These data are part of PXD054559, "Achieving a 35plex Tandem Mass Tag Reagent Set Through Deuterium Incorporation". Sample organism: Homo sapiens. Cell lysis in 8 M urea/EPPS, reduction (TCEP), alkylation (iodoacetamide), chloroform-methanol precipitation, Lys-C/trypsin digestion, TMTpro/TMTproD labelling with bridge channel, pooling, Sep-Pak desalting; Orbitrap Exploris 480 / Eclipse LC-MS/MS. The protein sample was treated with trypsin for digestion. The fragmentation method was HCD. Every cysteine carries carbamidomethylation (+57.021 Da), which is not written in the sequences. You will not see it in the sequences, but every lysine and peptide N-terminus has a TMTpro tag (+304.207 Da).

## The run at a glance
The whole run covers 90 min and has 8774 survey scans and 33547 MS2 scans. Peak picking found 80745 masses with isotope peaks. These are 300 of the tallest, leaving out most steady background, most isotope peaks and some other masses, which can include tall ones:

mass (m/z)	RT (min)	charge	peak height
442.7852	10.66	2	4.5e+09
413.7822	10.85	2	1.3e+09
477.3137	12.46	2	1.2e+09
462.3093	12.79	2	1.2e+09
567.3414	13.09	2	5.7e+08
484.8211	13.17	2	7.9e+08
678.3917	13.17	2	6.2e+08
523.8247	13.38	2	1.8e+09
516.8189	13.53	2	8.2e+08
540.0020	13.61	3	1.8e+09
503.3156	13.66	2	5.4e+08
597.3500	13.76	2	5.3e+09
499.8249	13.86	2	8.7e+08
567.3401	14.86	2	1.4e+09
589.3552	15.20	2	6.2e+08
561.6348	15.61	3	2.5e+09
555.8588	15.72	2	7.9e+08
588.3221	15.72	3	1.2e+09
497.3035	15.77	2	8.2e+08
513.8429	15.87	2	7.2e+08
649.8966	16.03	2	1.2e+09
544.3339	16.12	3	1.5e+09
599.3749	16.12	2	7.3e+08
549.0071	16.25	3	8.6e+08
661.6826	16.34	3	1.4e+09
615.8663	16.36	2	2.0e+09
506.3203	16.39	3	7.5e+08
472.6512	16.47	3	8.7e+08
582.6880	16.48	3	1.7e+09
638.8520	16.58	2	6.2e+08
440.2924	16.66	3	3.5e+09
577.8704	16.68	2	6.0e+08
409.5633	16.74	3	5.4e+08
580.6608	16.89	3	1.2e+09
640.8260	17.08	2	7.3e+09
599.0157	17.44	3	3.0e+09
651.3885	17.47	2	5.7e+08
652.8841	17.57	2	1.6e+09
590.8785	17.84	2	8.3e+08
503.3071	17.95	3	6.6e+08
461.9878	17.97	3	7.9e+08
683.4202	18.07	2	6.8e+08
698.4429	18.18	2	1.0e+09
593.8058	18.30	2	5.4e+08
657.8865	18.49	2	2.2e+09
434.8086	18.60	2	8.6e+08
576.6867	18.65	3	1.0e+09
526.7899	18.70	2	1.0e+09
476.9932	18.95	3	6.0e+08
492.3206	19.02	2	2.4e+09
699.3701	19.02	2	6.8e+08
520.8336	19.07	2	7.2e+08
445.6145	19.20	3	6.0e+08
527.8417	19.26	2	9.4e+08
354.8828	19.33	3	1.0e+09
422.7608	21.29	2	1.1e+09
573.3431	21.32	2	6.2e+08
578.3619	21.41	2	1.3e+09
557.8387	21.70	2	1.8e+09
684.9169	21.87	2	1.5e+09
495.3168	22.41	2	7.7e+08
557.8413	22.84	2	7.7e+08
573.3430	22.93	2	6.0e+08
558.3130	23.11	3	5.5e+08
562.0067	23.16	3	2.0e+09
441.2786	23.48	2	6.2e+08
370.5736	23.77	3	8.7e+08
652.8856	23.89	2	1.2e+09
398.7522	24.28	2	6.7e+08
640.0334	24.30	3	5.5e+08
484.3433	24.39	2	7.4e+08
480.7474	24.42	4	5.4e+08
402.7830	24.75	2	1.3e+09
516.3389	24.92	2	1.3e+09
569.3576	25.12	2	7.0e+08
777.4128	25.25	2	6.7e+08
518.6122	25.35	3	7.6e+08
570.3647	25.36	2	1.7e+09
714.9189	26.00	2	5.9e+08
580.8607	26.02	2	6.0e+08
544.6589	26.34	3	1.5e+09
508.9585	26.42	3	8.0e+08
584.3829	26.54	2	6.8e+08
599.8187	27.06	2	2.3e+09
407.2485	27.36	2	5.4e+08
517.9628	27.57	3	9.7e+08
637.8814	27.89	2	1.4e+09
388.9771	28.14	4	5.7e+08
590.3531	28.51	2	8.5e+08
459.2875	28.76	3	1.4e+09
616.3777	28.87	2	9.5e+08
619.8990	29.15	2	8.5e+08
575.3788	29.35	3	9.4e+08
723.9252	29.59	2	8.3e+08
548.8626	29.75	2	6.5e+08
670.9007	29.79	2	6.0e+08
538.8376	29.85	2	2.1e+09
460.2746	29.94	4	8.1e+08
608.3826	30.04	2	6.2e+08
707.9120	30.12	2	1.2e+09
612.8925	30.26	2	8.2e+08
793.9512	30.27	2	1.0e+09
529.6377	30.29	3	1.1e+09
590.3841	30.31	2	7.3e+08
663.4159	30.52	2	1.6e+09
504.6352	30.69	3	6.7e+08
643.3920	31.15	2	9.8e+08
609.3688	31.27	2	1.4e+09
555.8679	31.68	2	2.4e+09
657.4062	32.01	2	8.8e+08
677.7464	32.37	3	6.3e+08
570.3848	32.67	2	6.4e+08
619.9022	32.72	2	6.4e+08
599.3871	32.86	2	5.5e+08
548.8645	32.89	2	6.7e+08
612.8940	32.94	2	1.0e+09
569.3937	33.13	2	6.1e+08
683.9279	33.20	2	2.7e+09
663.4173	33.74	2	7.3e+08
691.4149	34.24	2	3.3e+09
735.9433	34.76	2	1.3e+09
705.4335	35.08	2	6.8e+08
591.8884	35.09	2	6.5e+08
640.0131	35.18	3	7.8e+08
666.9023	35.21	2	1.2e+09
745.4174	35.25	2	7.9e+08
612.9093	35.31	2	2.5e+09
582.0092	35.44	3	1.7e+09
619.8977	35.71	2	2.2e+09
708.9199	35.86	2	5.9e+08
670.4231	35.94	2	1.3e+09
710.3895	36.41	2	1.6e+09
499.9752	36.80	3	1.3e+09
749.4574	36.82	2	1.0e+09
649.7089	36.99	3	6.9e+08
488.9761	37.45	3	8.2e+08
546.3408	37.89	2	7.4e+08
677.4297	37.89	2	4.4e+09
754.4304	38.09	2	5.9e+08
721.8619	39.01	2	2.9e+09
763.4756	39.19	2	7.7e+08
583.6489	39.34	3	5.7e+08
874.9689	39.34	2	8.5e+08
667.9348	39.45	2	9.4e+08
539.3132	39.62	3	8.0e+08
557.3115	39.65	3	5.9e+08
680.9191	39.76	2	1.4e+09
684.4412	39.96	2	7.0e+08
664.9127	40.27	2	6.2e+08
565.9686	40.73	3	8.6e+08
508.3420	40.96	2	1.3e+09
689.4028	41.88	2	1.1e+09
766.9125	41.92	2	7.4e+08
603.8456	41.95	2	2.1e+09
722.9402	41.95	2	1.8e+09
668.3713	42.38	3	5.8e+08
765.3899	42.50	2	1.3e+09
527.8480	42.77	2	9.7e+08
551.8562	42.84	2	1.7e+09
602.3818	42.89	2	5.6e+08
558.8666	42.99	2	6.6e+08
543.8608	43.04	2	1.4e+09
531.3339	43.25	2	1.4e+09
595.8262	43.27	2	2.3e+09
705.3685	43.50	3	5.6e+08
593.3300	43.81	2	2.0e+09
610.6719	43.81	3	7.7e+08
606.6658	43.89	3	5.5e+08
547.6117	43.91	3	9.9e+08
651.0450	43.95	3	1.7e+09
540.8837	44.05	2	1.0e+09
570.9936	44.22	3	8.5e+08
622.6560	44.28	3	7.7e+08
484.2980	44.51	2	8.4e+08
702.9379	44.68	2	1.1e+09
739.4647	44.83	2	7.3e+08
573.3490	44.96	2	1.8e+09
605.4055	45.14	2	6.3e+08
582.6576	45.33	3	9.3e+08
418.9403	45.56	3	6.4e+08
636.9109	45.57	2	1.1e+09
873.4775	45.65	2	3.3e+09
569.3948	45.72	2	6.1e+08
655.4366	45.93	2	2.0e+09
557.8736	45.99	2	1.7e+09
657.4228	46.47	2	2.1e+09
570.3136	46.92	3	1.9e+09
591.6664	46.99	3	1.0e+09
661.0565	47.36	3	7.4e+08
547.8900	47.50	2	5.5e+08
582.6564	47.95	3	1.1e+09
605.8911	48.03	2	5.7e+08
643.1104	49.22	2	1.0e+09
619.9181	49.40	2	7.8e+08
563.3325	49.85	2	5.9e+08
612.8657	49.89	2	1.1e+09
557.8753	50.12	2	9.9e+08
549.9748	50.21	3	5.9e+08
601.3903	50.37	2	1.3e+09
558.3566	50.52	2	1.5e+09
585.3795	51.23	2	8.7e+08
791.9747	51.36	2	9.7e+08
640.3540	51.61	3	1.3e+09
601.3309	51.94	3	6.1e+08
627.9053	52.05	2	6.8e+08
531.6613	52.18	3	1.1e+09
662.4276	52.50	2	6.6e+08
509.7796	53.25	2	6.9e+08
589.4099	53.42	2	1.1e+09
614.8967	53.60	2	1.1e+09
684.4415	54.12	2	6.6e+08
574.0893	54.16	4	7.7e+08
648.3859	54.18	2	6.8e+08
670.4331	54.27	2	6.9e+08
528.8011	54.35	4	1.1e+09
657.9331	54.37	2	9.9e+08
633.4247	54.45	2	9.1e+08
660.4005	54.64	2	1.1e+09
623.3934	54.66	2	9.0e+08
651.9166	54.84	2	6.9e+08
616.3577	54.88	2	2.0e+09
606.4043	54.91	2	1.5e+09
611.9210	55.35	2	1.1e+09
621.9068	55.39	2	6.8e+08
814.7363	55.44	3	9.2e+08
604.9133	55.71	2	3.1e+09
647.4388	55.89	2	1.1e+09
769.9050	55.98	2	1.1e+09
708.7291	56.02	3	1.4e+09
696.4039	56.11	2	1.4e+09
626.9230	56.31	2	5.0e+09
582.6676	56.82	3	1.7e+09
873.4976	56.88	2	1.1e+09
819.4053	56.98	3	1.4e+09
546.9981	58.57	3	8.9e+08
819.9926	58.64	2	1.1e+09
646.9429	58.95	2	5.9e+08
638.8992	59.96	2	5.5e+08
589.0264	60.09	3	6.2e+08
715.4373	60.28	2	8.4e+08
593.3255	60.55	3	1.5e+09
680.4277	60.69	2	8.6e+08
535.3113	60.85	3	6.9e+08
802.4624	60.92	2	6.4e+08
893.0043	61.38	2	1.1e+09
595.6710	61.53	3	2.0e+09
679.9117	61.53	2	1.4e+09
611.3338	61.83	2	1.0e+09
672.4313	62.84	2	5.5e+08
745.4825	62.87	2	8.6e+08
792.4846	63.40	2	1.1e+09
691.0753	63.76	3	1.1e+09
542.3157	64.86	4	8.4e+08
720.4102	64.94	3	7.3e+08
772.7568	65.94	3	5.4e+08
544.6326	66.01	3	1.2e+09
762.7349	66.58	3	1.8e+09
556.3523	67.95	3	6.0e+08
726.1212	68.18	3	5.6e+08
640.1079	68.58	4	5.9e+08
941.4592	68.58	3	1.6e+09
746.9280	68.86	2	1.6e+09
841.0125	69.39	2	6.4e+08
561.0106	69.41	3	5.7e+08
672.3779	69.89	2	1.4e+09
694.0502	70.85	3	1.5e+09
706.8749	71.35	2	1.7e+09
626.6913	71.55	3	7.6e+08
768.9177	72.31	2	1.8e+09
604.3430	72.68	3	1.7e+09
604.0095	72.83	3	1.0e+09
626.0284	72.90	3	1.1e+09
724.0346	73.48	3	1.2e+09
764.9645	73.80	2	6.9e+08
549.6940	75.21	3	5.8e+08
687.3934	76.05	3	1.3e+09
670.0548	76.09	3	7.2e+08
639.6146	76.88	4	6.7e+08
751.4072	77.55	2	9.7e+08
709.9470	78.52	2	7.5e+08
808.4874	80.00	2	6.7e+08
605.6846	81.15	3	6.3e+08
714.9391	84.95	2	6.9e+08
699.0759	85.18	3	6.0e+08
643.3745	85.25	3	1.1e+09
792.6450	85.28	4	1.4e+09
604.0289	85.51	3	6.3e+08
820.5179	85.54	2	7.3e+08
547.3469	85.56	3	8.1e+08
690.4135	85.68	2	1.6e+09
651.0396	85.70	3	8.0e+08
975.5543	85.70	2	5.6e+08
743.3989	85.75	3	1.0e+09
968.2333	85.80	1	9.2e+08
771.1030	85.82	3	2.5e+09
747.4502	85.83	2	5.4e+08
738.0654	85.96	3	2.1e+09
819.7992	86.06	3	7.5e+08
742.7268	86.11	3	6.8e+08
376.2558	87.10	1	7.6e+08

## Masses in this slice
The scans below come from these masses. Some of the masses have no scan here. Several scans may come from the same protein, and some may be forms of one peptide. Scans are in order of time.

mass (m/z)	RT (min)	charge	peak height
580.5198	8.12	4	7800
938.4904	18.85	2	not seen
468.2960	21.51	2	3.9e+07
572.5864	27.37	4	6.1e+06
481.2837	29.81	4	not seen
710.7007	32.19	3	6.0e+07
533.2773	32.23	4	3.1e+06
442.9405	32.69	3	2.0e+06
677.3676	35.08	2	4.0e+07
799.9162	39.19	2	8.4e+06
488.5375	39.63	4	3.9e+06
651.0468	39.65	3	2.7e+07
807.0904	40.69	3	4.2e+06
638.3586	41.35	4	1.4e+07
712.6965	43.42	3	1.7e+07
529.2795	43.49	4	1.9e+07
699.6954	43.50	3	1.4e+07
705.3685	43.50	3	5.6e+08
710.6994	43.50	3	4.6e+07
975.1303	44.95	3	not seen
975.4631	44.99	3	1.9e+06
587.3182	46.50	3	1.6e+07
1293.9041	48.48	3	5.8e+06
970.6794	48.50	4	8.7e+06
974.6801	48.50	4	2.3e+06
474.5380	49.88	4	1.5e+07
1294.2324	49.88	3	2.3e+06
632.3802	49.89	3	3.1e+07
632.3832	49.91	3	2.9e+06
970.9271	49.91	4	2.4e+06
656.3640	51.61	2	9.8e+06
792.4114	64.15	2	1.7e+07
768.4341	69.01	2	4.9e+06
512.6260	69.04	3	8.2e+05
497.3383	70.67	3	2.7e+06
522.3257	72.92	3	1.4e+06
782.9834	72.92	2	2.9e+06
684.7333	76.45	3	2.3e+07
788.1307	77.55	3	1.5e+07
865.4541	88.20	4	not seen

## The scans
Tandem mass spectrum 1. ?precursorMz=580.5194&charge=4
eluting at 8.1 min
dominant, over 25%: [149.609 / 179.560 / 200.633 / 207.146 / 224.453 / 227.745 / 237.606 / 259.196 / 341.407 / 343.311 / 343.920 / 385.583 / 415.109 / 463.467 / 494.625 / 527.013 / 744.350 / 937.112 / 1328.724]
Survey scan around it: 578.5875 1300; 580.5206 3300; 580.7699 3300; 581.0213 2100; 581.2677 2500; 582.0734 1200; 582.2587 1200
Assignments: no assignments
Top hit: unidentified

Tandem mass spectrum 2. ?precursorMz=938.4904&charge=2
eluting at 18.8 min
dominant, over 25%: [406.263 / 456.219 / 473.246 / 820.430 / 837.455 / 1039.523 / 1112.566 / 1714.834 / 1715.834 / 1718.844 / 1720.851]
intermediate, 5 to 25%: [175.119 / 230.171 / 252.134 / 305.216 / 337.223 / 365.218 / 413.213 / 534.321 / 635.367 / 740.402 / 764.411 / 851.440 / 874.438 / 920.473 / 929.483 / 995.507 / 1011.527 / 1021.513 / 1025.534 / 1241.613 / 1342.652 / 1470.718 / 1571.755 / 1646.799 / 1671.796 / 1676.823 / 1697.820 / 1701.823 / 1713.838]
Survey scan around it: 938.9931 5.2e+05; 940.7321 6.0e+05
Assignments: 175.119: y(1)+; 473.246: y(5)+; 740.402: y(8)+; 837.455: y(9)+; 1025.534: y(11)+; 1112.566: y(12)+; 1241.613: y(13)+; 1342.652: y(14)+; 1470.718: y(15)+; 406.263: b(1)+; 534.321: b(2)+; 635.367: b(3)+; 764.411: b(4)+; 851.440: b(5)+; 1039.523: b(7)+; 456.219: y(5)-NH3+; 820.430: y(9)-NH3+; 920.473: b(6)-H2O+; 1021.513: b(7)-H2O+; 1011.527: a(7)+; 929.483: parent-H2O++; 252.134: int PPG; 365.218: int PPGI; 305.216: intact tag
Top hit: TQTESSTPPGIPGGSR
Match probability: 99%

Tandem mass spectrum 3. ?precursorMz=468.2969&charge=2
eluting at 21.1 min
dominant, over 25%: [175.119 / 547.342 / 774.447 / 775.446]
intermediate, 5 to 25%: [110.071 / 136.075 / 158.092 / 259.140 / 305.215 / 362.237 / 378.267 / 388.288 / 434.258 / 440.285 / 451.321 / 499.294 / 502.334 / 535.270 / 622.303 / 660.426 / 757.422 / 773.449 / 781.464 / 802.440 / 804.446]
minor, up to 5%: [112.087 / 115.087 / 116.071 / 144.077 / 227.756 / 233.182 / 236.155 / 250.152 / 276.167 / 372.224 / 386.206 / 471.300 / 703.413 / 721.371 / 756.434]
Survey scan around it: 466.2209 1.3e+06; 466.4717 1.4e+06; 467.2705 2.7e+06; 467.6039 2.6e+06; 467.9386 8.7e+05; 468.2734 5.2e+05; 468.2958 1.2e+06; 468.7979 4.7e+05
Assignments: no assignments
Top hit: no confident match

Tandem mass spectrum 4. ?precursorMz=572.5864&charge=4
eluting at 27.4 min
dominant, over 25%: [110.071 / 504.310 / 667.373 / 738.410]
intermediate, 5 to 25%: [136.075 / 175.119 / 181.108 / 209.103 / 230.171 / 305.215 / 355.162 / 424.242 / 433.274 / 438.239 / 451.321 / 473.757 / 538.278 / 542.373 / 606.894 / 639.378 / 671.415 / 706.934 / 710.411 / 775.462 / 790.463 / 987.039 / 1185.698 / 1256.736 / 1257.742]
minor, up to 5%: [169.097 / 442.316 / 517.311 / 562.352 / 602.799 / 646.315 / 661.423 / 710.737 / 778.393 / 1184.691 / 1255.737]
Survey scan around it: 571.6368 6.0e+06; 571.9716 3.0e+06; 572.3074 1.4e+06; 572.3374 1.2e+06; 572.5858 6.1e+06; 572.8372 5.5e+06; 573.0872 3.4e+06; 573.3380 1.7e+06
Assignments: 451.321: y(1)+; 442.316: y(2)++; 542.373: y(4)++; 606.894: y(5)++; 671.415: y(6)++; 706.934: y(7)++; 775.462: y(8)++; 517.311: y(8)+++; 433.274: b(2)+; 504.310: b(3)+; 667.373: b(4)+; 738.410: b(5)+; 438.239: b(6)++; 473.757: b(7)++; 538.278: b(8)++; 602.799: b(9)++; 646.315: b(10)++; 639.378: a(4)+; 710.411: a(5)+; 181.108: int AH-CO; 209.103: int AH; 110.071: H immonium; 136.075: Y immonium; 305.215: intact tag
Top hit: GAAYAHAEESIKK
Match probability: 99%

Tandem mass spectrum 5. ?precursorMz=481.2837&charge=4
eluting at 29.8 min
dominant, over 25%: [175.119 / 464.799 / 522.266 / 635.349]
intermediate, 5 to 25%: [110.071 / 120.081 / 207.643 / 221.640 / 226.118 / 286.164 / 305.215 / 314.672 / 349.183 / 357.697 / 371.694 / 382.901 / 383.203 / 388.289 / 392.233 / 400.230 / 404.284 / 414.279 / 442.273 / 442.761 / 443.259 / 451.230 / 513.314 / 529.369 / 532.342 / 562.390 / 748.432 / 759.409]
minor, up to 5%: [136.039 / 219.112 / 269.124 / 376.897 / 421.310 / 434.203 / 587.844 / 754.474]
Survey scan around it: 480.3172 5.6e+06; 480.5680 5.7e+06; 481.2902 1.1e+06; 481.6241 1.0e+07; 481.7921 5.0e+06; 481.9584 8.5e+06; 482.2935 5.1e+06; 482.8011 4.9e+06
Assignments: 175.119: y(1)+; 451.230: y(3)+; 226.118: y(3)++; 522.266: y(4)+; 635.349: y(5)+; 748.432: y(6)+; 442.273: b(1)+; 221.640: b(1)++; 286.164: b(2)++; 314.672: b(3)++; 371.694: b(4)++; 587.844: b(5)++; 392.233: b(5)+++; 434.203: y(3)-NH3+; 414.279: a(1)+; 219.112: int AF; 110.071: H immonium; 120.081: F immonium; 305.215: intact tag
Top hit: HEGNKIIAFER
Match probability: 99%

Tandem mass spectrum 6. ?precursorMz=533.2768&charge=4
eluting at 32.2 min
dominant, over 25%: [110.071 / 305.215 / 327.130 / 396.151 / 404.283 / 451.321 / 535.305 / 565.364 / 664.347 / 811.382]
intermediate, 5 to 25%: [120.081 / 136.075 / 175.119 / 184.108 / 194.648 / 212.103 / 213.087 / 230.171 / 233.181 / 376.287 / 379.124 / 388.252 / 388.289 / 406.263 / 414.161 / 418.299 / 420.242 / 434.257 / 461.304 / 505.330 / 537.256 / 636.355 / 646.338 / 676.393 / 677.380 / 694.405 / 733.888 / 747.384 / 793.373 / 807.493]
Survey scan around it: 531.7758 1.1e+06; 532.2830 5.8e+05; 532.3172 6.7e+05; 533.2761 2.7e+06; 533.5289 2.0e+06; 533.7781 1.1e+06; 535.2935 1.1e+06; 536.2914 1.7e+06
Assignments: 451.321: y(1)+; 565.364: y(2)+; 694.405: y(3)+; 807.493: y(4)+; 406.263: b(1)+; 535.305: b(2)+; 664.347: b(3)+; 811.382: b(4)+; 676.393: y(3)-H2O+; 677.380: y(3)-NH3+; 646.338: b(3)-H2O+; 747.384: b(4)-CH4SO+; 793.373: b(4)-H2O+; 636.355: a(3)+; 184.108: int PN-CO; 212.103: int PN; 327.130: int PND; 414.161: int PNDS; 305.215: intact tag
Top hit: TEEM[+15.9949]PNDSVLENK
Match probability: 99%

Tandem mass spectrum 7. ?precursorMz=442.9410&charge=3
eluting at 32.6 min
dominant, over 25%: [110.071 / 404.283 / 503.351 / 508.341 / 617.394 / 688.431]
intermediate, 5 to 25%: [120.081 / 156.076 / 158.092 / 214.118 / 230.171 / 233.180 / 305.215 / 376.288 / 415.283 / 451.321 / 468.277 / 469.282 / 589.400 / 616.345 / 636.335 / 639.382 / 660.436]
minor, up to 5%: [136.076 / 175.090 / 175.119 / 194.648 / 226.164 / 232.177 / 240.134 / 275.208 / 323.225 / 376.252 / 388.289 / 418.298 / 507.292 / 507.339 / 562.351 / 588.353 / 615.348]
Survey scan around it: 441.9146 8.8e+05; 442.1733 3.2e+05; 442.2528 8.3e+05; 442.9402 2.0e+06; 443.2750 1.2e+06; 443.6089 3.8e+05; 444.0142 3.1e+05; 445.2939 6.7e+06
Assignments: 451.321: y(1)+; 226.164: y(1)++; 508.341: y(2)+; 639.382: y(3)+; 404.283: b(1)+; 503.351: b(2)+; 617.394: b(3)+; 688.431: b(4)+; 376.288: a(1)+; 589.400: a(3)+; 660.436: a(4)+; 214.118: int VN; 305.215: intact tag
Top hit: VVNAMGK
Match probability: 99%

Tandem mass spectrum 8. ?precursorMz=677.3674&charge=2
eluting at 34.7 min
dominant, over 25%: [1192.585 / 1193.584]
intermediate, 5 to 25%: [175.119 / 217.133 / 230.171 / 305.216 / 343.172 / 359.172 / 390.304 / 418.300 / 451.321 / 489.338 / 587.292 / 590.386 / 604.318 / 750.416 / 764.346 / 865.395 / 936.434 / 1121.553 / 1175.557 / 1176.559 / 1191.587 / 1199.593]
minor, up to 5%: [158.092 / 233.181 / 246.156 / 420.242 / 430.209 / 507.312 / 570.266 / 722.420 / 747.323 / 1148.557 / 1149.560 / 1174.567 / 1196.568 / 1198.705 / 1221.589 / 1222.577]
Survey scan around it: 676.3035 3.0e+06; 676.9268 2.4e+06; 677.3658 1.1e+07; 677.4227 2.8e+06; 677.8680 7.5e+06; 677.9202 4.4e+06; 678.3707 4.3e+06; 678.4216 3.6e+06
Assignments: 175.119: y(1)+; 246.156: y(2)+; 604.318: y(5)+; 764.346: y(6)+; 865.395: y(7)+; 936.434: y(8)+; 418.300: b(1)+; 489.338: b(2)+; 590.386: b(3)+; 750.416: b(4)+; 158.092: y(1)-NH3+; 343.172: y(3)-NH3+; 587.292: y(5)-NH3+; 747.323: y(6)-NH3+; 390.304: a(1)+; 722.420: a(4)+; 359.172: int PFN; 430.209: int PFNA; 305.216: intact tag
Top hit: LATCPFNAR
Match probability: 99%

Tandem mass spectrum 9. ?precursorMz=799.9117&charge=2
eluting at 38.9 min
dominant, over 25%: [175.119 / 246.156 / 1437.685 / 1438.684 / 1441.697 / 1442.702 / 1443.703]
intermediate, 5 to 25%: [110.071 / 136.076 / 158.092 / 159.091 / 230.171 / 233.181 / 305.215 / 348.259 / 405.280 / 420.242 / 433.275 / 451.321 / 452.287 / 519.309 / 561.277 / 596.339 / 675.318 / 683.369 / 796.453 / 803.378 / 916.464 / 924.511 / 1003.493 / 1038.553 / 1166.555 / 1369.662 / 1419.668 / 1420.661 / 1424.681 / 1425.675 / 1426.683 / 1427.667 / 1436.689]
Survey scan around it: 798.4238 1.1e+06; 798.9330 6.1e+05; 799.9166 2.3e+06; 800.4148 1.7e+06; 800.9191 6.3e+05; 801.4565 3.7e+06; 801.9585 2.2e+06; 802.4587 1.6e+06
Assignments: 175.119: y(1)+; 246.156: y(2)+; 561.277: y(4)+; 675.318: y(5)+; 803.378: y(6)+; 916.464: y(7)+; 1003.493: y(8)+; 1166.555: y(9)+; 433.275: b(1)+; 596.339: b(2)+; 683.369: b(3)+; 796.453: b(4)+; 924.511: b(5)+; 1038.553: b(6)+; 158.092: y(1)-NH3+; 405.280: a(1)+; 136.076: Y immonium; 159.091: W immonium; 305.215: intact tag
Top hit: QYSLQNWEAR
Match probability: 90%

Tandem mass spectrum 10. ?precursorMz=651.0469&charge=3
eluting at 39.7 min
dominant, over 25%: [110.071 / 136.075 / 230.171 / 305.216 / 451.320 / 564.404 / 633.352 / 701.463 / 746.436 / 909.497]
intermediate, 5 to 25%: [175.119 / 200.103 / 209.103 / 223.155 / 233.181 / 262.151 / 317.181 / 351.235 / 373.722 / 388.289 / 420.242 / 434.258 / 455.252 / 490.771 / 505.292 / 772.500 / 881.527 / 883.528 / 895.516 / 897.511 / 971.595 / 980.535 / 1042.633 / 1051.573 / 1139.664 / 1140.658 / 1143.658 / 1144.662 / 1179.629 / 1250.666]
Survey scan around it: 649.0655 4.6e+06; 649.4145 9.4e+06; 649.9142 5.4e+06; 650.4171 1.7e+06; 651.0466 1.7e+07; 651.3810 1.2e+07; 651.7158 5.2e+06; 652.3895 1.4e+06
Assignments: 451.320: y(1)+; 564.404: y(2)+; 701.463: y(3)+; 351.235: y(3)++; 772.500: y(4)+; 971.595: y(6)+; 1042.633: y(7)+; 434.258: b(1)+; 505.292: b(2)+; 633.352: b(3)+; 746.436: b(4)+; 909.497: b(5)+; 980.535: b(6)+; 1051.573: b(7)+; 1179.629: b(8)+; 1250.666: b(9)+; 883.528: y(5)-NH3+; 200.103: int AQ; 209.103: int AH; 110.071: H immonium; 136.075: Y immonium; 305.216: intact tag
Top hit: EAQLYAAQAHLK
Match probability: 99%

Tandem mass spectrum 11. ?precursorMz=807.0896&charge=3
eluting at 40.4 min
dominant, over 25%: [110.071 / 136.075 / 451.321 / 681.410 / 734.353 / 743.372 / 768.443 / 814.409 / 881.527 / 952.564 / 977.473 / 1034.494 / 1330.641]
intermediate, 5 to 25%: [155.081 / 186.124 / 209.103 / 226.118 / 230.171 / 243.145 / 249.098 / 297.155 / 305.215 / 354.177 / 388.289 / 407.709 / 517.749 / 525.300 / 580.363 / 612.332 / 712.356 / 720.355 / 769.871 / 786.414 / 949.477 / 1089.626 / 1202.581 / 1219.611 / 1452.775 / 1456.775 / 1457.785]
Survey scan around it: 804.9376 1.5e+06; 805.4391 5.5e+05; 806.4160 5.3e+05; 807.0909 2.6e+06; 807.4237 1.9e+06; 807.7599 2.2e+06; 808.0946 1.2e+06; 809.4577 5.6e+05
Assignments: 451.321: y(1)+; 580.363: y(2)+; 681.410: y(3)+; 768.443: y(4)+; 881.527: y(5)+; 952.564: y(6)+; 1089.626: y(7)+; 525.300: b(2)+; 612.332: b(3)+; 743.372: b(4)+; 814.409: b(5)+; 977.473: b(6)+; 1034.494: b(7)+; 1202.581: b(9)+; 1330.641: b(10)+; 734.353: b(11)++; 769.871: b(12)++; 786.414: a(5)+; 949.477: a(6)+; 155.081: int GP; 209.103: int HA; 226.118: int GPA; 297.155: int PAQ; 354.177: int GPAQ; 110.071: H immonium; 136.075: Y immonium; 305.215: intact tag
Top hit: GYSMAYGPAQHAISTEK
Match probability: 99%

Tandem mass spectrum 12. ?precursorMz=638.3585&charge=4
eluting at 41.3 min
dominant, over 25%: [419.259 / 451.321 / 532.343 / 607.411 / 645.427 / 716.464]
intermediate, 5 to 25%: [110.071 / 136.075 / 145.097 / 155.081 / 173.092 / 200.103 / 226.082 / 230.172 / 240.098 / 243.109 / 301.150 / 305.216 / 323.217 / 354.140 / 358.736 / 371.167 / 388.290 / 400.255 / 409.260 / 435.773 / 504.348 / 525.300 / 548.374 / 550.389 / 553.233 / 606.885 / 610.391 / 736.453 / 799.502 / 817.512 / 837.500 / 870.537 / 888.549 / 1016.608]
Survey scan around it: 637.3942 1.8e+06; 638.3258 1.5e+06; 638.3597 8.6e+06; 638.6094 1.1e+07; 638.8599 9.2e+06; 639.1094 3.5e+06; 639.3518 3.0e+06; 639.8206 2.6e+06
Assignments: 451.321: y(1)+; 550.389: y(2)+; 607.411: y(3)+; 736.453: y(4)+; 837.500: y(5)+; 419.259: b(1)+; 532.343: b(2)+; 645.427: b(3)+; 716.464: b(4)+; 817.512: b(5)+; 888.549: b(6)+; 1016.608: b(7)+; 799.502: b(5)-H2O+; 870.537: b(6)-H2O+; 504.348: a(2)+; 145.097: int AT-CO; 155.081: int AT-H2O; 173.092: int AT; 200.103: int AQ; 243.109: int QN; 301.150: int TAQ; 371.167: int QNQ; 305.216: intact tag
Top hit: NLIATAQAQNQQQTEGVK
Match probability: 99%

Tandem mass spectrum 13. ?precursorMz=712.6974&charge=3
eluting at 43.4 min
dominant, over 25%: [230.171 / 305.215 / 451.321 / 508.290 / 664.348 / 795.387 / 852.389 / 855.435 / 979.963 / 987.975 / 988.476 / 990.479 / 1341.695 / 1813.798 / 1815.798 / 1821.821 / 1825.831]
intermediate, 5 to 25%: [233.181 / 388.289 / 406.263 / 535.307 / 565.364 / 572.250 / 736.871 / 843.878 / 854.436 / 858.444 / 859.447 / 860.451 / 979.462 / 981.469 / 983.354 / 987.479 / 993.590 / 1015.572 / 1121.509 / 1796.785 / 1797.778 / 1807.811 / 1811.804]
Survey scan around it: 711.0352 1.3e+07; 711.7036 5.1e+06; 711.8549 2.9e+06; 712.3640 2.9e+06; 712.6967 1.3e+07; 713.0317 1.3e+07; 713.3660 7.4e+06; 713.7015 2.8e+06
Assignments: no assignments
Top hit: unknown

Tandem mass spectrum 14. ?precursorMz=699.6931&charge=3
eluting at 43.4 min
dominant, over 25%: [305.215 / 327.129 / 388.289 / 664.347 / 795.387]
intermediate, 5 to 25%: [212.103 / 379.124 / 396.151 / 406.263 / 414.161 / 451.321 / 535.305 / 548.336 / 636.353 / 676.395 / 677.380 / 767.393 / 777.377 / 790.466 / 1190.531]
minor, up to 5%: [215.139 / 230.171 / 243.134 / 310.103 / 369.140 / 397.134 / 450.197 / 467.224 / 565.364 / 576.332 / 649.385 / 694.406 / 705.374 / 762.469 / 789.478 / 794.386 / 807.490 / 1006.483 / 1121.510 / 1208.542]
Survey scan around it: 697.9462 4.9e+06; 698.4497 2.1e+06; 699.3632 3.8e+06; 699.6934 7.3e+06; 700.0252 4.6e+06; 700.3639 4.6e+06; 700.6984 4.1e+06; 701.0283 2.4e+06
Assignments: no assignments
Top hit: no peptide assigned

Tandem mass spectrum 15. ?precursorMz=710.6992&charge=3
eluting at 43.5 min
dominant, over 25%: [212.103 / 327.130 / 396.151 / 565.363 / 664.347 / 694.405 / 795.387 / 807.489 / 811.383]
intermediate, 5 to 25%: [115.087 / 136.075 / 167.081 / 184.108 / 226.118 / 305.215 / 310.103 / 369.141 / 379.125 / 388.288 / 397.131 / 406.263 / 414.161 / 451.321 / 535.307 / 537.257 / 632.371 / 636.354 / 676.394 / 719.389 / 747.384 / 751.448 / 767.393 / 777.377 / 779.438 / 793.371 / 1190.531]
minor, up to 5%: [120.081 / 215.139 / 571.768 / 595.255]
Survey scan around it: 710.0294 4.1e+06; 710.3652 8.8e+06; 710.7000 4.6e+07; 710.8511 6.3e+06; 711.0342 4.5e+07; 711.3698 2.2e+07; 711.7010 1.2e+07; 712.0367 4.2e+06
Same neutral mass as scan 6, at another charge, but 11 min later. The peaks in common include that scan's b(1)+, b(2)+, b(3)+, b(4)+, y(1)+, y(2)+, y(3)+ and y(4)+.
Assignments: 451.321: y(1)+; 565.363: y(2)+; 694.405: y(3)+; 807.489: y(4)+; 406.263: b(1)+; 535.307: b(2)+; 664.347: b(3)+; 811.383: b(4)+; 676.394: y(3)-H2O+; 747.384: b(4)-CH4SO+; 793.371: b(4)-H2O+; 636.354: a(3)+; 184.108: int PN-CO; 212.103: int PN; 327.130: int PND; 414.161: int PNDS; 305.215: intact tag
Top hit: TEEM[+15.9949]PNDSVLENK
Match probability: 99%

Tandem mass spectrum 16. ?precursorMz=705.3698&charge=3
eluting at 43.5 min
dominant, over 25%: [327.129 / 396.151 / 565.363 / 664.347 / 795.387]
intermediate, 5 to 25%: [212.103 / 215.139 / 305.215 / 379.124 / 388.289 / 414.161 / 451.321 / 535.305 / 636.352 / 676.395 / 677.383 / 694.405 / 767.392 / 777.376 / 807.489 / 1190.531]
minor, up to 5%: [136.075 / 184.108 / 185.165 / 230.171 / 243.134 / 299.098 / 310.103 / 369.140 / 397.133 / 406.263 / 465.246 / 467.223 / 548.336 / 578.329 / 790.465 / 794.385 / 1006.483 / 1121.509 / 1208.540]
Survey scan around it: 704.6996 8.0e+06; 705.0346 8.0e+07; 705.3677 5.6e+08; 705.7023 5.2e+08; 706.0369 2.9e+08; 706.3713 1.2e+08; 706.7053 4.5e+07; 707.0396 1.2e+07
Against scan 15, this peptide measures about 15.99 Da lighter. The peaks in common include that scan's b(1)+, b(2)+, b(3)+, y(1)+, y(2)+, y(3)+ and y(4)+. Shifted by that mass: that scan's b(4)+ to 795.387.
Assignments: 451.321: y(1)+; 565.363: y(2)+; 694.405: y(3)+; 807.489: y(4)+; 406.263: b(1)+; 535.305: b(2)+; 664.347: b(3)+; 795.387: b(4)+; 1006.483: b(6)+; 1121.509: b(7)+; 1208.540: b(8)+; 548.336: y(2)-NH3+; 676.395: y(3)-H2O+; 677.383: y(3)-NH3+; 790.465: y(4)-NH3+; 777.376: b(4)-H2O+; 1190.531: b(8)-H2O+; 636.352: a(3)+; 767.392: a(4)+; 184.108: int PN-CO; 212.103: int PN; 215.139: int LE-CO; 243.134: int LE; 327.129: int PND; 414.161: int PNDS; 305.215: intact tag
Top hit: TEEMPNDSVLENK
Match probability: 99%

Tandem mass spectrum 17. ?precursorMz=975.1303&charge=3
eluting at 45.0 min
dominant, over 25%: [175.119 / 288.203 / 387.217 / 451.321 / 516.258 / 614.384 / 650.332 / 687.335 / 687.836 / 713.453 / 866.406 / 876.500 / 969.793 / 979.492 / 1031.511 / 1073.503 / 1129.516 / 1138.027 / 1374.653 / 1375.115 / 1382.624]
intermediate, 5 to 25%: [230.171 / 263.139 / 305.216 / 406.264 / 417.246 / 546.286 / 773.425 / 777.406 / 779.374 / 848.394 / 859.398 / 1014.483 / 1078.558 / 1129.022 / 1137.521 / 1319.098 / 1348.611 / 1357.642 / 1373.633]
Assignments: 175.119: y(1)+; 288.203: y(2)+; 417.246: y(3)+; 546.286: y(4)+; 773.425: y(6)+; 387.217: y(6)++; 1031.511: y(8)+; 516.258: y(8)++; 687.335: y(11)++; 1137.521: y(19)++; 406.264: b(1)+; 650.332: b(3)+; 779.374: b(4)+; 866.406: b(5)+; 979.492: b(6)+; 1078.558: b(7)+; 1014.483: y(8)-NH3+; 1129.516: y(9)-NH3+; 1129.022: y(19)-NH3++; 848.394: b(5)-H2O+; 305.216: intact tag; 687.836: y(11)++ 13C
Top hit: TEDESLVENNDNIDEEAREELR
Match probability: 99%

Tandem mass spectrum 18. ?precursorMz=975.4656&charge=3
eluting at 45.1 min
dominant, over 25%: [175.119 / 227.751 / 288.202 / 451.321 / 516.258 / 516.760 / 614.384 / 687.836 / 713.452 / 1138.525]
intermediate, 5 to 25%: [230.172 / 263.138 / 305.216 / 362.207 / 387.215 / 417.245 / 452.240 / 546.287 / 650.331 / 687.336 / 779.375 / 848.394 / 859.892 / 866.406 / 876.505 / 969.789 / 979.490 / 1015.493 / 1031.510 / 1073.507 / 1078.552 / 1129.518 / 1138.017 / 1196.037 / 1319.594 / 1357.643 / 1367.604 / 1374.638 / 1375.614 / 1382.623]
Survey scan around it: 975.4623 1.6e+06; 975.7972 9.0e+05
Assignments: 175.119: y(1)+; 288.202: y(2)+; 417.245: y(3)+; 546.287: y(4)+; 387.215: y(6)++; 1031.510: y(8)+; 516.258: y(8)++; 687.336: y(11)++; 650.331: b(3)+; 779.375: b(4)+; 866.406: b(5)+; 979.490: b(6)+; 1078.552: b(7)+; 1129.518: y(9)-NH3+; 848.394: b(5)-H2O+; 305.216: intact tag; 516.760: y(8)++ 13C; 687.836: y(11)++ 13C
Top hit: TEDESLVENNDNIDEEAREELR picked at isotope +1
Match probability: 50%
Alternatives: TEDESLVENNDN[+0.9840]IDEEAREELR [15%]; TEDESLVENN[+0.9840]DNIDEEAREELR [15%]; TEDESLVEN[+0.9840]NDNIDEEAREELR [10%]

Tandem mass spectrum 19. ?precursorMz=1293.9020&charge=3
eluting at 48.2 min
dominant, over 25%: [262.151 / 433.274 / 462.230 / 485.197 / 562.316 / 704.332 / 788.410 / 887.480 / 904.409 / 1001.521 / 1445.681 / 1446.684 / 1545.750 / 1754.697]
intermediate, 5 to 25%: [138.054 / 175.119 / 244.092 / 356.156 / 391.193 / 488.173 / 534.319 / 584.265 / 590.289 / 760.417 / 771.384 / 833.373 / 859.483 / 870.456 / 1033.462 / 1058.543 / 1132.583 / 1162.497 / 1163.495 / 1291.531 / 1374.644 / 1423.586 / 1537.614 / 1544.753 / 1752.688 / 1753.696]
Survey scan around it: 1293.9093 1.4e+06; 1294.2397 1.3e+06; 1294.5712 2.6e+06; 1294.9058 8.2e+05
Assignments: 175.119: y(1)+; 262.151: y(2)+; 391.193: y(3)+; 462.230: y(4)+; 590.289: y(5)+; 704.332: y(6)+; 833.373: y(7)+; 904.409: y(8)+; 1033.462: y(9)+; 1162.497: y(10)+; 1291.531: y(11)+; 1752.688: y(15)+; 433.274: b(1)+; 562.316: b(2)+; 788.410: b(4)+; 887.480: b(5)+; 1001.521: b(6)+; 1058.543: b(7)+; 1374.644: b(11)+; 1445.681: b(12)+; 1544.753: b(13)+; 771.384: b(4)-NH3+; 870.456: b(5)-NH3+; 534.319: a(2)+; 760.417: a(4)+; 859.483: a(5)+; 244.092: int NE; 356.156: int PSGN; 485.197: int PSGNE; 584.265: int PSGNEV; 1163.495: y(10)+ 13C; 1446.684: b(12)+ 13C; 1545.750: b(13)+ 13C; 1753.696: y(15)+ 13C; 1754.697: y(15)+ 13C2
Top hit: QEPEVNGGSGDAVPSGNEVSENMEEEAENQAESR
Match probability: 99%

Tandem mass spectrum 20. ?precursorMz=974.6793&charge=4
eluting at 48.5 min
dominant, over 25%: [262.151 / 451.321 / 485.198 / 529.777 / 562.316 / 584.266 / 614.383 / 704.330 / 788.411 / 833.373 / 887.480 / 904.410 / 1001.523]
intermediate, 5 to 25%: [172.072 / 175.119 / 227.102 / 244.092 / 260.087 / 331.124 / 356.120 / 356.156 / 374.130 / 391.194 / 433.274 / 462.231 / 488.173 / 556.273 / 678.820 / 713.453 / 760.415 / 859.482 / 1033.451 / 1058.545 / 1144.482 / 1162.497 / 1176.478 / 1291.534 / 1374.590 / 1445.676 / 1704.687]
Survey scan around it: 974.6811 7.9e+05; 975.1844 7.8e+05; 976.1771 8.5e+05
Against scan 19, the neutral mass is about 16.00 Da heavier. The peaks in common include that scan's y(3)+, y(4)+, y(6)+, y(7)+, y(8)+, y(9)+, y(10)+ and y(11)+.
Assignments: 175.119: y(1)+; 262.151: y(2)+; 391.194: y(3)+; 462.231: y(4)+; 704.330: y(6)+; 833.373: y(7)+; 904.410: y(8)+; 1033.451: y(9)+; 1162.497: y(10)+; 1291.534: y(11)+; 1176.478: y(21)++; 433.274: b(1)+; 562.316: b(2)+; 788.411: b(4)+; 887.480: b(5)+; 1001.523: b(6)+; 1058.545: b(7)+; 1445.676: b(12)+; 1144.482: y(10)-H2O+; 1704.687: y(15)-CH4SO+; 760.415: a(4)+; 859.482: a(5)+; 172.072: int NG; 227.102: int EP; 244.092: int NE; 260.087: int SGD; 331.124: int SEN; 356.156: int PSGN; 485.198: int PSGNE; 584.266: int PSGNEV
Top hit: QEPEVNGGSGDAVPSGNEVSENM[+15.9949]EEEAENQAESR
Match probability: 99%

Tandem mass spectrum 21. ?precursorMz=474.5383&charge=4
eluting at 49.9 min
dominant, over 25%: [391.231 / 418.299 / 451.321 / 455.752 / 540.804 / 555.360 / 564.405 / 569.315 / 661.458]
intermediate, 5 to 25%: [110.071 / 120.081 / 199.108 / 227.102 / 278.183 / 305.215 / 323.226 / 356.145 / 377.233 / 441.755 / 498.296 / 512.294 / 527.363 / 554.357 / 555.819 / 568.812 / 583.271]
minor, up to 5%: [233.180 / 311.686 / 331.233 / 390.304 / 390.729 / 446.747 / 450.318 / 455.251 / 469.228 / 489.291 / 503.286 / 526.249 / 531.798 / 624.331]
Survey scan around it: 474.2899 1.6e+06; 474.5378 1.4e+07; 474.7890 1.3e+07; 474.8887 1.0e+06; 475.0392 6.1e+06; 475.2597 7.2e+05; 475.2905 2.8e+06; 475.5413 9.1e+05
Assignments: 451.321: y(1)+; 564.405: y(2)+; 661.458: y(3)+; 331.233: y(3)++; 311.686: y(9)++++; 418.299: b(1)+; 555.360: b(2)+; 278.183: b(2)++; 391.231: b(4)++; 455.752: b(5)++; 512.294: b(6)++; 540.804: b(7)++; 569.315: b(8)++; 446.747: b(5)-H2O++; 503.286: b(6)-H2O++; 531.798: b(7)-H2O++; 390.304: a(1)+; 527.363: a(2)+; 199.108: int PE-CO; 227.102: int PE; 356.145: int PEE; 469.228: int PEEL; 526.249: int PEELG; 583.271: int PEELGG; 110.071: H immonium; 305.215: intact tag
Top hit: LHPEELGGPPLK
Match probability: 99%

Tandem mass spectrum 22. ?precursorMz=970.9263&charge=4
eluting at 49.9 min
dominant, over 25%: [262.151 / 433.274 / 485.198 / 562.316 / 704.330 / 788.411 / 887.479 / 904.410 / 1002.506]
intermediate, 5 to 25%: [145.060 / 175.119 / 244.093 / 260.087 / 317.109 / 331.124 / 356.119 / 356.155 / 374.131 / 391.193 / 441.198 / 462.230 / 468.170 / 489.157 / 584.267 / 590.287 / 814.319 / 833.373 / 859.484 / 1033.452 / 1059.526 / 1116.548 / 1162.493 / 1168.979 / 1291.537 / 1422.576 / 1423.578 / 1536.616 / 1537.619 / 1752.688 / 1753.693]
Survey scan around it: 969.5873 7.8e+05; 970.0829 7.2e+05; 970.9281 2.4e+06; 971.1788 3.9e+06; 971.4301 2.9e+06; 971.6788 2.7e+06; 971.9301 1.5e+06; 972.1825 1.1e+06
Compared with scan 19, the neutral mass is about 0.99 Da heavier. Shared peaks include scan 19's y(5)+, y(6)+, y(7)+, y(8)+, y(9)+, y(10)+, y(11)+ and y(15)+. Moved by the same mass: scan 19's b(6)+ to 1002.506, b(7)+ to 1059.526.
Assignments: 175.119: y(1)+; 262.151: y(2)+; 391.193: y(3)+; 462.230: y(4)+; 590.287: y(5)+; 704.330: y(6)+; 833.373: y(7)+; 904.410: y(8)+; 1033.452: y(9)+; 1162.493: y(10)+; 1291.537: y(11)+; 1422.576: y(12)+; 1536.616: y(13)+; 1752.688: y(15)+; 433.274: b(1)+; 562.316: b(2)+; 788.411: b(4)+; 887.479: b(5)+; 1002.506: b(6)+; 1059.526: b(7)+; 1116.548: b(8)+; 859.484: a(5)+; 145.060: int GS; 244.093: int NE; 260.087: int SGD; 317.109: int N[+0.9840]GGS; 331.124: int SEN; 356.155: int PSGN; 441.198: int PEVN[+0.9840]; 485.198: int PSGNE; 584.267: int PSGNEV; 1423.578: y(12)+ 13C; 1537.619: y(13)+ 13C; 1753.693: y(15)+ 13C
Top hit: QEPEVN[+0.9840]GGSGDAVPSGNEVSENMEEEAENQAESR
Match probability: 98%

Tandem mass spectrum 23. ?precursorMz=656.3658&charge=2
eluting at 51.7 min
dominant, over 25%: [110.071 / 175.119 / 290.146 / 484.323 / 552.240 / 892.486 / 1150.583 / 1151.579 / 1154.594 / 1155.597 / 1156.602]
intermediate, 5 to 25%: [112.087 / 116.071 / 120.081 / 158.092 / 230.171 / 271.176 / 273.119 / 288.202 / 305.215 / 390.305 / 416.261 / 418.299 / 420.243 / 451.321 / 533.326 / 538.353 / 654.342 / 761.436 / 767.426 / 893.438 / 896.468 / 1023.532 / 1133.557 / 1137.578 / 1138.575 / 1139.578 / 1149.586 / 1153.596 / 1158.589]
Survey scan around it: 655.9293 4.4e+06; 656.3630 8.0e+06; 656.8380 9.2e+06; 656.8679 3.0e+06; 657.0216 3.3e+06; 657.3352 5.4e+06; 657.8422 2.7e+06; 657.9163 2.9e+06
Assignments: 175.119: y(1)+; 288.202: y(2)+; 416.261: y(3)+; 892.486: y(7)+; 420.243: b(1)+; 654.342: b(3)+; 767.426: b(4)+; 896.468: b(5)+; 158.092: y(1)-NH3+; 271.176: y(2)-NH3+; 112.087: R-NH3 immonium; 120.081: F immonium; 305.215: intact tag
Top hit: DFSLEQLR
Match probability: 99%
Further peaks fit a co-eluting peptide: DLIDFDDR, 2+, precursor 656.84. Ions: 290.146: y(2)+; 533.326: b(2)+; 552.240: y(4)+; 761.436: b(4)+; 893.438: y(7)+; 1023.532: b(6)+

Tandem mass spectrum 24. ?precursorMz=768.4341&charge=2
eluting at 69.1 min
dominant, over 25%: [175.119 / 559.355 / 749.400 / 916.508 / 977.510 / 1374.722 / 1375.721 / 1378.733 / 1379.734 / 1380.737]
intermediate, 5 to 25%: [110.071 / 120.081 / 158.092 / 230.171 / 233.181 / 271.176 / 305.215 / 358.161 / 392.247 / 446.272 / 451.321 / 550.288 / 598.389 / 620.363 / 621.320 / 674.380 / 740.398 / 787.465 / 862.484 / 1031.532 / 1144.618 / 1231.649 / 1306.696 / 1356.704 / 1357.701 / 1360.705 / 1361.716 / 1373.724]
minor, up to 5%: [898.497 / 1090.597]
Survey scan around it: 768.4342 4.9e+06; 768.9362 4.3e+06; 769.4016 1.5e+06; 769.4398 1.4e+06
Assignments: 175.119: y(1)+; 446.272: y(4)+; 559.355: y(5)+; 674.380: y(6)+; 787.465: y(7)+; 916.508: y(8)+; 1031.532: y(9)+; 1144.618: y(10)+; 392.247: b(1)+; 749.400: b(4)+; 862.484: b(5)+; 977.510: b(6)+; 1090.597: b(7)+; 158.092: y(1)-NH3+; 271.176: y(2)-NH3+; 898.497: y(8)-H2O+; 358.161: int LDE; 305.215: intact tag
Top hit: SLDEIDLSALR
Match probability: 99%

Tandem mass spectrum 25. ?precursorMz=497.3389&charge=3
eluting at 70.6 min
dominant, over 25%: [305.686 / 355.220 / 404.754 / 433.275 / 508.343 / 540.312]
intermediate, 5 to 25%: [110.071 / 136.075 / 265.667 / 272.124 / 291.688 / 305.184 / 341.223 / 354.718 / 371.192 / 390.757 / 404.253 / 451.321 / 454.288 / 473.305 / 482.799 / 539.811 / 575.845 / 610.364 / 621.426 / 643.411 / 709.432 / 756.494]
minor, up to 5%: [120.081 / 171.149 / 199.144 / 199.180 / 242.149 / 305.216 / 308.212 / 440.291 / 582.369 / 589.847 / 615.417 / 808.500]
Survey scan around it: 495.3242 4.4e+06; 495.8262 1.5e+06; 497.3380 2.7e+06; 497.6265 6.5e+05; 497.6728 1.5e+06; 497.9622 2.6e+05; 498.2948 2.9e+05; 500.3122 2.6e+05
Assignments: 451.321: y(1)+; 508.343: y(2)+; 621.426: y(3)+; 433.275: b(1)+; 643.411: b(3)+; 756.494: b(4)+; 615.417: a(3)+; 305.216: intact tag
Top hit: QPLLIIGK
Match probability: 99%

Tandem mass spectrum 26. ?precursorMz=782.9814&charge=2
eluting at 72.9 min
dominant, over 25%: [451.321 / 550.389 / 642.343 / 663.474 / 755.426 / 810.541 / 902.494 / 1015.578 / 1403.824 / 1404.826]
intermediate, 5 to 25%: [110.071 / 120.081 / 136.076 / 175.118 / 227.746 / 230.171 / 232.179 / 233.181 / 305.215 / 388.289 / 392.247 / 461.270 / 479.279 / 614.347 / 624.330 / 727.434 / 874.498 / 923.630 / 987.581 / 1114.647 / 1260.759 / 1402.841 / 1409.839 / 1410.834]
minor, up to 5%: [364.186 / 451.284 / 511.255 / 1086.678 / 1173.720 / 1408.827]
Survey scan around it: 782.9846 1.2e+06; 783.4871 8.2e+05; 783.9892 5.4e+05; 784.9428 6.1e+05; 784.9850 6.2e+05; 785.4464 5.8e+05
Assignments: 451.321: y(1)+; 550.389: y(2)+; 663.474: y(3)+; 810.541: y(4)+; 923.630: y(5)+; 1173.720: y(7)+; 392.247: b(1)+; 479.279: b(2)+; 642.343: b(3)+; 755.426: b(4)+; 902.494: b(5)+; 1015.578: b(6)+; 1114.647: b(7)+; 461.270: b(2)-H2O+; 624.330: b(3)-H2O+; 451.284: a(2)+; 614.347: a(3)+; 727.434: a(4)+; 874.498: a(5)+; 987.581: a(6)+; 364.186: int SYL; 511.255: int SYLF; 120.081: F immonium; 136.076: Y immonium; 305.215: intact tag
Top hit: SSYLFIVK
Match probability: 99%

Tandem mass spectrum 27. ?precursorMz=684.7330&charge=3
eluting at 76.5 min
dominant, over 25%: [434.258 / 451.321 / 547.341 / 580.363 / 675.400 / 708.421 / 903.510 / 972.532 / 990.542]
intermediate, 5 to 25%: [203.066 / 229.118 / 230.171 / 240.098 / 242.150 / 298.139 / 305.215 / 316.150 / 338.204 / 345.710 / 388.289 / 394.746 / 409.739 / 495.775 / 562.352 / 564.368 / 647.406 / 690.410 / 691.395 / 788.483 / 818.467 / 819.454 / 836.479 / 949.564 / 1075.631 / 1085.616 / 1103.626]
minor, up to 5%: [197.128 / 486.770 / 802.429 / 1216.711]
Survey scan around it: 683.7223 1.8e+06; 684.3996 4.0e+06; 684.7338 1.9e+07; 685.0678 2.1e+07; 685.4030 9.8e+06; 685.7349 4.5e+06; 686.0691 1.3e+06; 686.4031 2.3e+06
Assignments: 451.321: y(1)+; 580.363: y(2)+; 708.421: y(3)+; 836.479: y(4)+; 949.564: y(5)+; 434.258: b(1)+; 547.341: b(2)+; 675.400: b(3)+; 788.483: b(4)+; 903.510: b(5)+; 990.542: b(6)+; 1103.626: b(7)+; 1216.711: b(8)+; 562.352: y(2)-H2O+; 690.410: y(3)-H2O+; 691.395: y(3)-NH3+; 345.710: y(3)-H2O++; 818.467: y(4)-H2O+; 819.454: y(4)-NH3+; 409.739: y(4)-H2O++; 972.532: b(6)-H2O+; 1085.616: b(7)-H2O+; 647.406: a(3)+; 1075.631: a(7)+; 203.066: int DS; 229.118: int ID; 242.150: int LQ; 298.139: int IDS-H2O; 316.150: int IDS; 305.215: intact tag
Top hit: ELQIDSLLQQEK
Match probability: 99%

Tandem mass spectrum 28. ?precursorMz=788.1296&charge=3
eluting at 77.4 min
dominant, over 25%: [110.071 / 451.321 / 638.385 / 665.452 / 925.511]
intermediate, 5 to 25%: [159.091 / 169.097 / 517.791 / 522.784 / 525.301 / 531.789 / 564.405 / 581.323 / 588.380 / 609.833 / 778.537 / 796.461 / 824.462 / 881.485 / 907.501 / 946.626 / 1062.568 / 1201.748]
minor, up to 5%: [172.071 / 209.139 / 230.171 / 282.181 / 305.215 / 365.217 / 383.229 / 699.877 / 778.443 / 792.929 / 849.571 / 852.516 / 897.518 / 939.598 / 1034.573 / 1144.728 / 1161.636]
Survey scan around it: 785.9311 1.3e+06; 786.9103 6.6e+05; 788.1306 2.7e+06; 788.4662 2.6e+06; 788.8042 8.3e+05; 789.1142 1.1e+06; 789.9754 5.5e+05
Assignments: 451.321: y(1)+; 564.405: y(2)+; 665.452: y(3)+; 778.537: y(4)+; 849.571: y(5)+; 946.626: y(6)+; 1144.728: y(8)+; 1201.748: y(9)+; 525.301: b(2)+; 638.385: b(3)+; 824.462: b(4)+; 925.511: b(5)+; 1062.568: b(6)+; 531.789: b(6)++; 1161.636: b(7)+; 581.323: b(7)++; 609.833: b(8)++; 792.929: b(12)++; 907.501: b(5)-H2O+; 522.784: b(6)-H2O++; 699.877: b(10)-H2O++; 897.518: a(5)+; 1034.573: a(6)+; 169.097: int PA; 282.181: int PAI; 383.229: int TPAI; 110.071: H immonium; 159.091: W immonium; 305.215: intact tag
Top hit: GYIWTHVGPTPAITIK
Match probability: 99%

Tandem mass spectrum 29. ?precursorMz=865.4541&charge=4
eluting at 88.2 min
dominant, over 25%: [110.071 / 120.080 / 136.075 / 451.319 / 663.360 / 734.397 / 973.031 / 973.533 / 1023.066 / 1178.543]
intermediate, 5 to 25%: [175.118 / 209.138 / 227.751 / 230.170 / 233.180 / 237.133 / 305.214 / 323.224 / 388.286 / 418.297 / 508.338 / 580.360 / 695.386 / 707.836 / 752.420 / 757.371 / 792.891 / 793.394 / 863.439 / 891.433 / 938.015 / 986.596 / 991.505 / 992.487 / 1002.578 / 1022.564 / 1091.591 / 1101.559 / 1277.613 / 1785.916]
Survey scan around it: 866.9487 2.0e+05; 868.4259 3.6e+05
Assignments: 451.319: y(1)+; 580.360: y(2)+; 695.386: y(3)+; 938.015: y(15)++; 973.533: y(16)++; 1023.066: y(17)++; 1091.591: y(18)++; 663.360: b(4)+; 734.397: b(5)+; 863.439: b(6)+; 992.487: b(7)+; 1178.543: b(9)+; 1277.613: b(10)+; 707.836: b(11)++; 757.371: b(12)++; 792.891: b(13)++; 793.394: y(4)-NH3+; 209.138: int VH-CO; 237.133: int VH; 110.071: H immonium; 305.214: intact tag
Top hit: EASAAEEADVHVAVVVRPGN[+0.9840]AGLTDDEK
Match probability: 70%
Alternatives: EASAAEEADVHVAVVVRPGNAGLTDDEK picked at isotope +1 [5%]
Deamidation and a 13C precursor both add about 1 Da.

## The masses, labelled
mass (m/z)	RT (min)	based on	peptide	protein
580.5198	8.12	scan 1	unknown	-
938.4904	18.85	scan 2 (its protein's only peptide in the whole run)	TQTESSTPPGIPGGSR	PDPK1 (or a close relative) (rests on one peptide)
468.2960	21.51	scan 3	unknown	-
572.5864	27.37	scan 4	GAAYAHAEESIKK	HACL1
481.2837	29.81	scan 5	HEGNKIIAFER	GBE1
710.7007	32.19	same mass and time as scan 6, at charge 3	TEEM[+15.9949]PNDSVLENK	NASP
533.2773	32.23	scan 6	TEEM[+15.9949]PNDSVLENK	NASP
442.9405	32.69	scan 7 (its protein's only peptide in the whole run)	VVNAMGK	LIMS1 (rests on one peptide)
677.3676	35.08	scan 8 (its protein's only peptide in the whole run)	LATCPFNAR	GTSF1 (rests on one peptide)
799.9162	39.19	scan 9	QYSLQNWEAR	GSS
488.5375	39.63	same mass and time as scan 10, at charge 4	EAQLYAAQAHLK	NASP
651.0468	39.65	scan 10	EAQLYAAQAHLK	NASP
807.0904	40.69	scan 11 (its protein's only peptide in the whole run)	GYSMAYGPAQHAISTEK	PHPT1 (rests on one peptide)
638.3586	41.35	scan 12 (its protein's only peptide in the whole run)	NLIATAQAQNQQQTEGVK	SUPT7L (rests on one peptide)
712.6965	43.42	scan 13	unknown	-
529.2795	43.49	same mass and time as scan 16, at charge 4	TEEMPNDSVLENK	NASP
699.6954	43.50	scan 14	unknown	-
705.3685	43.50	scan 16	TEEMPNDSVLENK	NASP
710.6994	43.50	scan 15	TEEM[+15.9949]PNDSVLENK	NASP
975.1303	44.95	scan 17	TEDESLVENNDNIDEEAREELR	NASP
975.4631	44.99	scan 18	TEDESLVENNDNIDEEAREELR picked at isotope +1 (modification uncertain)	NASP
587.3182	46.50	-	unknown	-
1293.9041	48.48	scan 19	QEPEVNGGSGDAVPSGNEVSENMEEEAENQAESR	NASP
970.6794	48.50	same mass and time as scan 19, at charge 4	QEPEVNGGSGDAVPSGNEVSENMEEEAENQAESR	NASP
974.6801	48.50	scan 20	QEPEVNGGSGDAVPSGNEVSENM[+15.9949]EEEAENQAESR	NASP
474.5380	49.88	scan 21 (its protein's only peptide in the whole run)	LHPEELGGPPLK	NAB2 (rests on one peptide)
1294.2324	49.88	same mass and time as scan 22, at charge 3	QEPEVN[+0.9840]GGSGDAVPSGNEVSENMEEEAENQAESR	NASP
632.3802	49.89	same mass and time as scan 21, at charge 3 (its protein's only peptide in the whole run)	LHPEELGGPPLK	NAB2 (rests on one peptide)
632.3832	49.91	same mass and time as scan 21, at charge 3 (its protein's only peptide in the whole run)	LHPEELGGPPLK	NAB2 (rests on one peptide)
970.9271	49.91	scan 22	QEPEVN[+0.9840]GGSGDAVPSGNEVSENMEEEAENQAESR	NASP
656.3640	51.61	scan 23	DFSLEQLR	PGRMC2
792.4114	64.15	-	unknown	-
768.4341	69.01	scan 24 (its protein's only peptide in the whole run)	SLDEIDLSALR	TNIK (rests on one peptide)
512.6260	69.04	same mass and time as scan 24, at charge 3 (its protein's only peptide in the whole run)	SLDEIDLSALR	TNIK (rests on one peptide)
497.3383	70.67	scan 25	QPLLIIGK	HACL1
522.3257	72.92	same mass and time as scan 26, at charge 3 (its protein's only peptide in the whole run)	SSYLFIVK	SLC38A2 (rests on one peptide)
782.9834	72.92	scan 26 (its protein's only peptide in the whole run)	SSYLFIVK	SLC38A2 (rests on one peptide)
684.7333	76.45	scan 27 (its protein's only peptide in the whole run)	ELQIDSLLQQEK	HMMR (rests on one peptide)
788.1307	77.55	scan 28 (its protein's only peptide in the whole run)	GYIWTHVGPTPAITIK	GATAD1 (rests on one peptide)
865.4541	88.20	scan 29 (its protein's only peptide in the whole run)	EASAAEEADVHVAVVVRPGN[+0.9840]AGLTDDEK (uncertain)	ENOPH1, if the peptide is right (rests on one peptide)

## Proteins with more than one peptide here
- Scans 4 and 25: 2 peptides of 2-hydroxyacyl-CoA lyase 1 (HACL1, Q9UJ83). These scans cover residues 215-235 of its 578 residues.
- Scans 6, 10, 15, 16, 17, 18, 19, 20 and 22: 4 peptides of Nuclear autoantigenic sperm protein (NASP, P49321). These scans cover residues 123-144, 490-502, 536-547 and 737-770 of its 788 residues.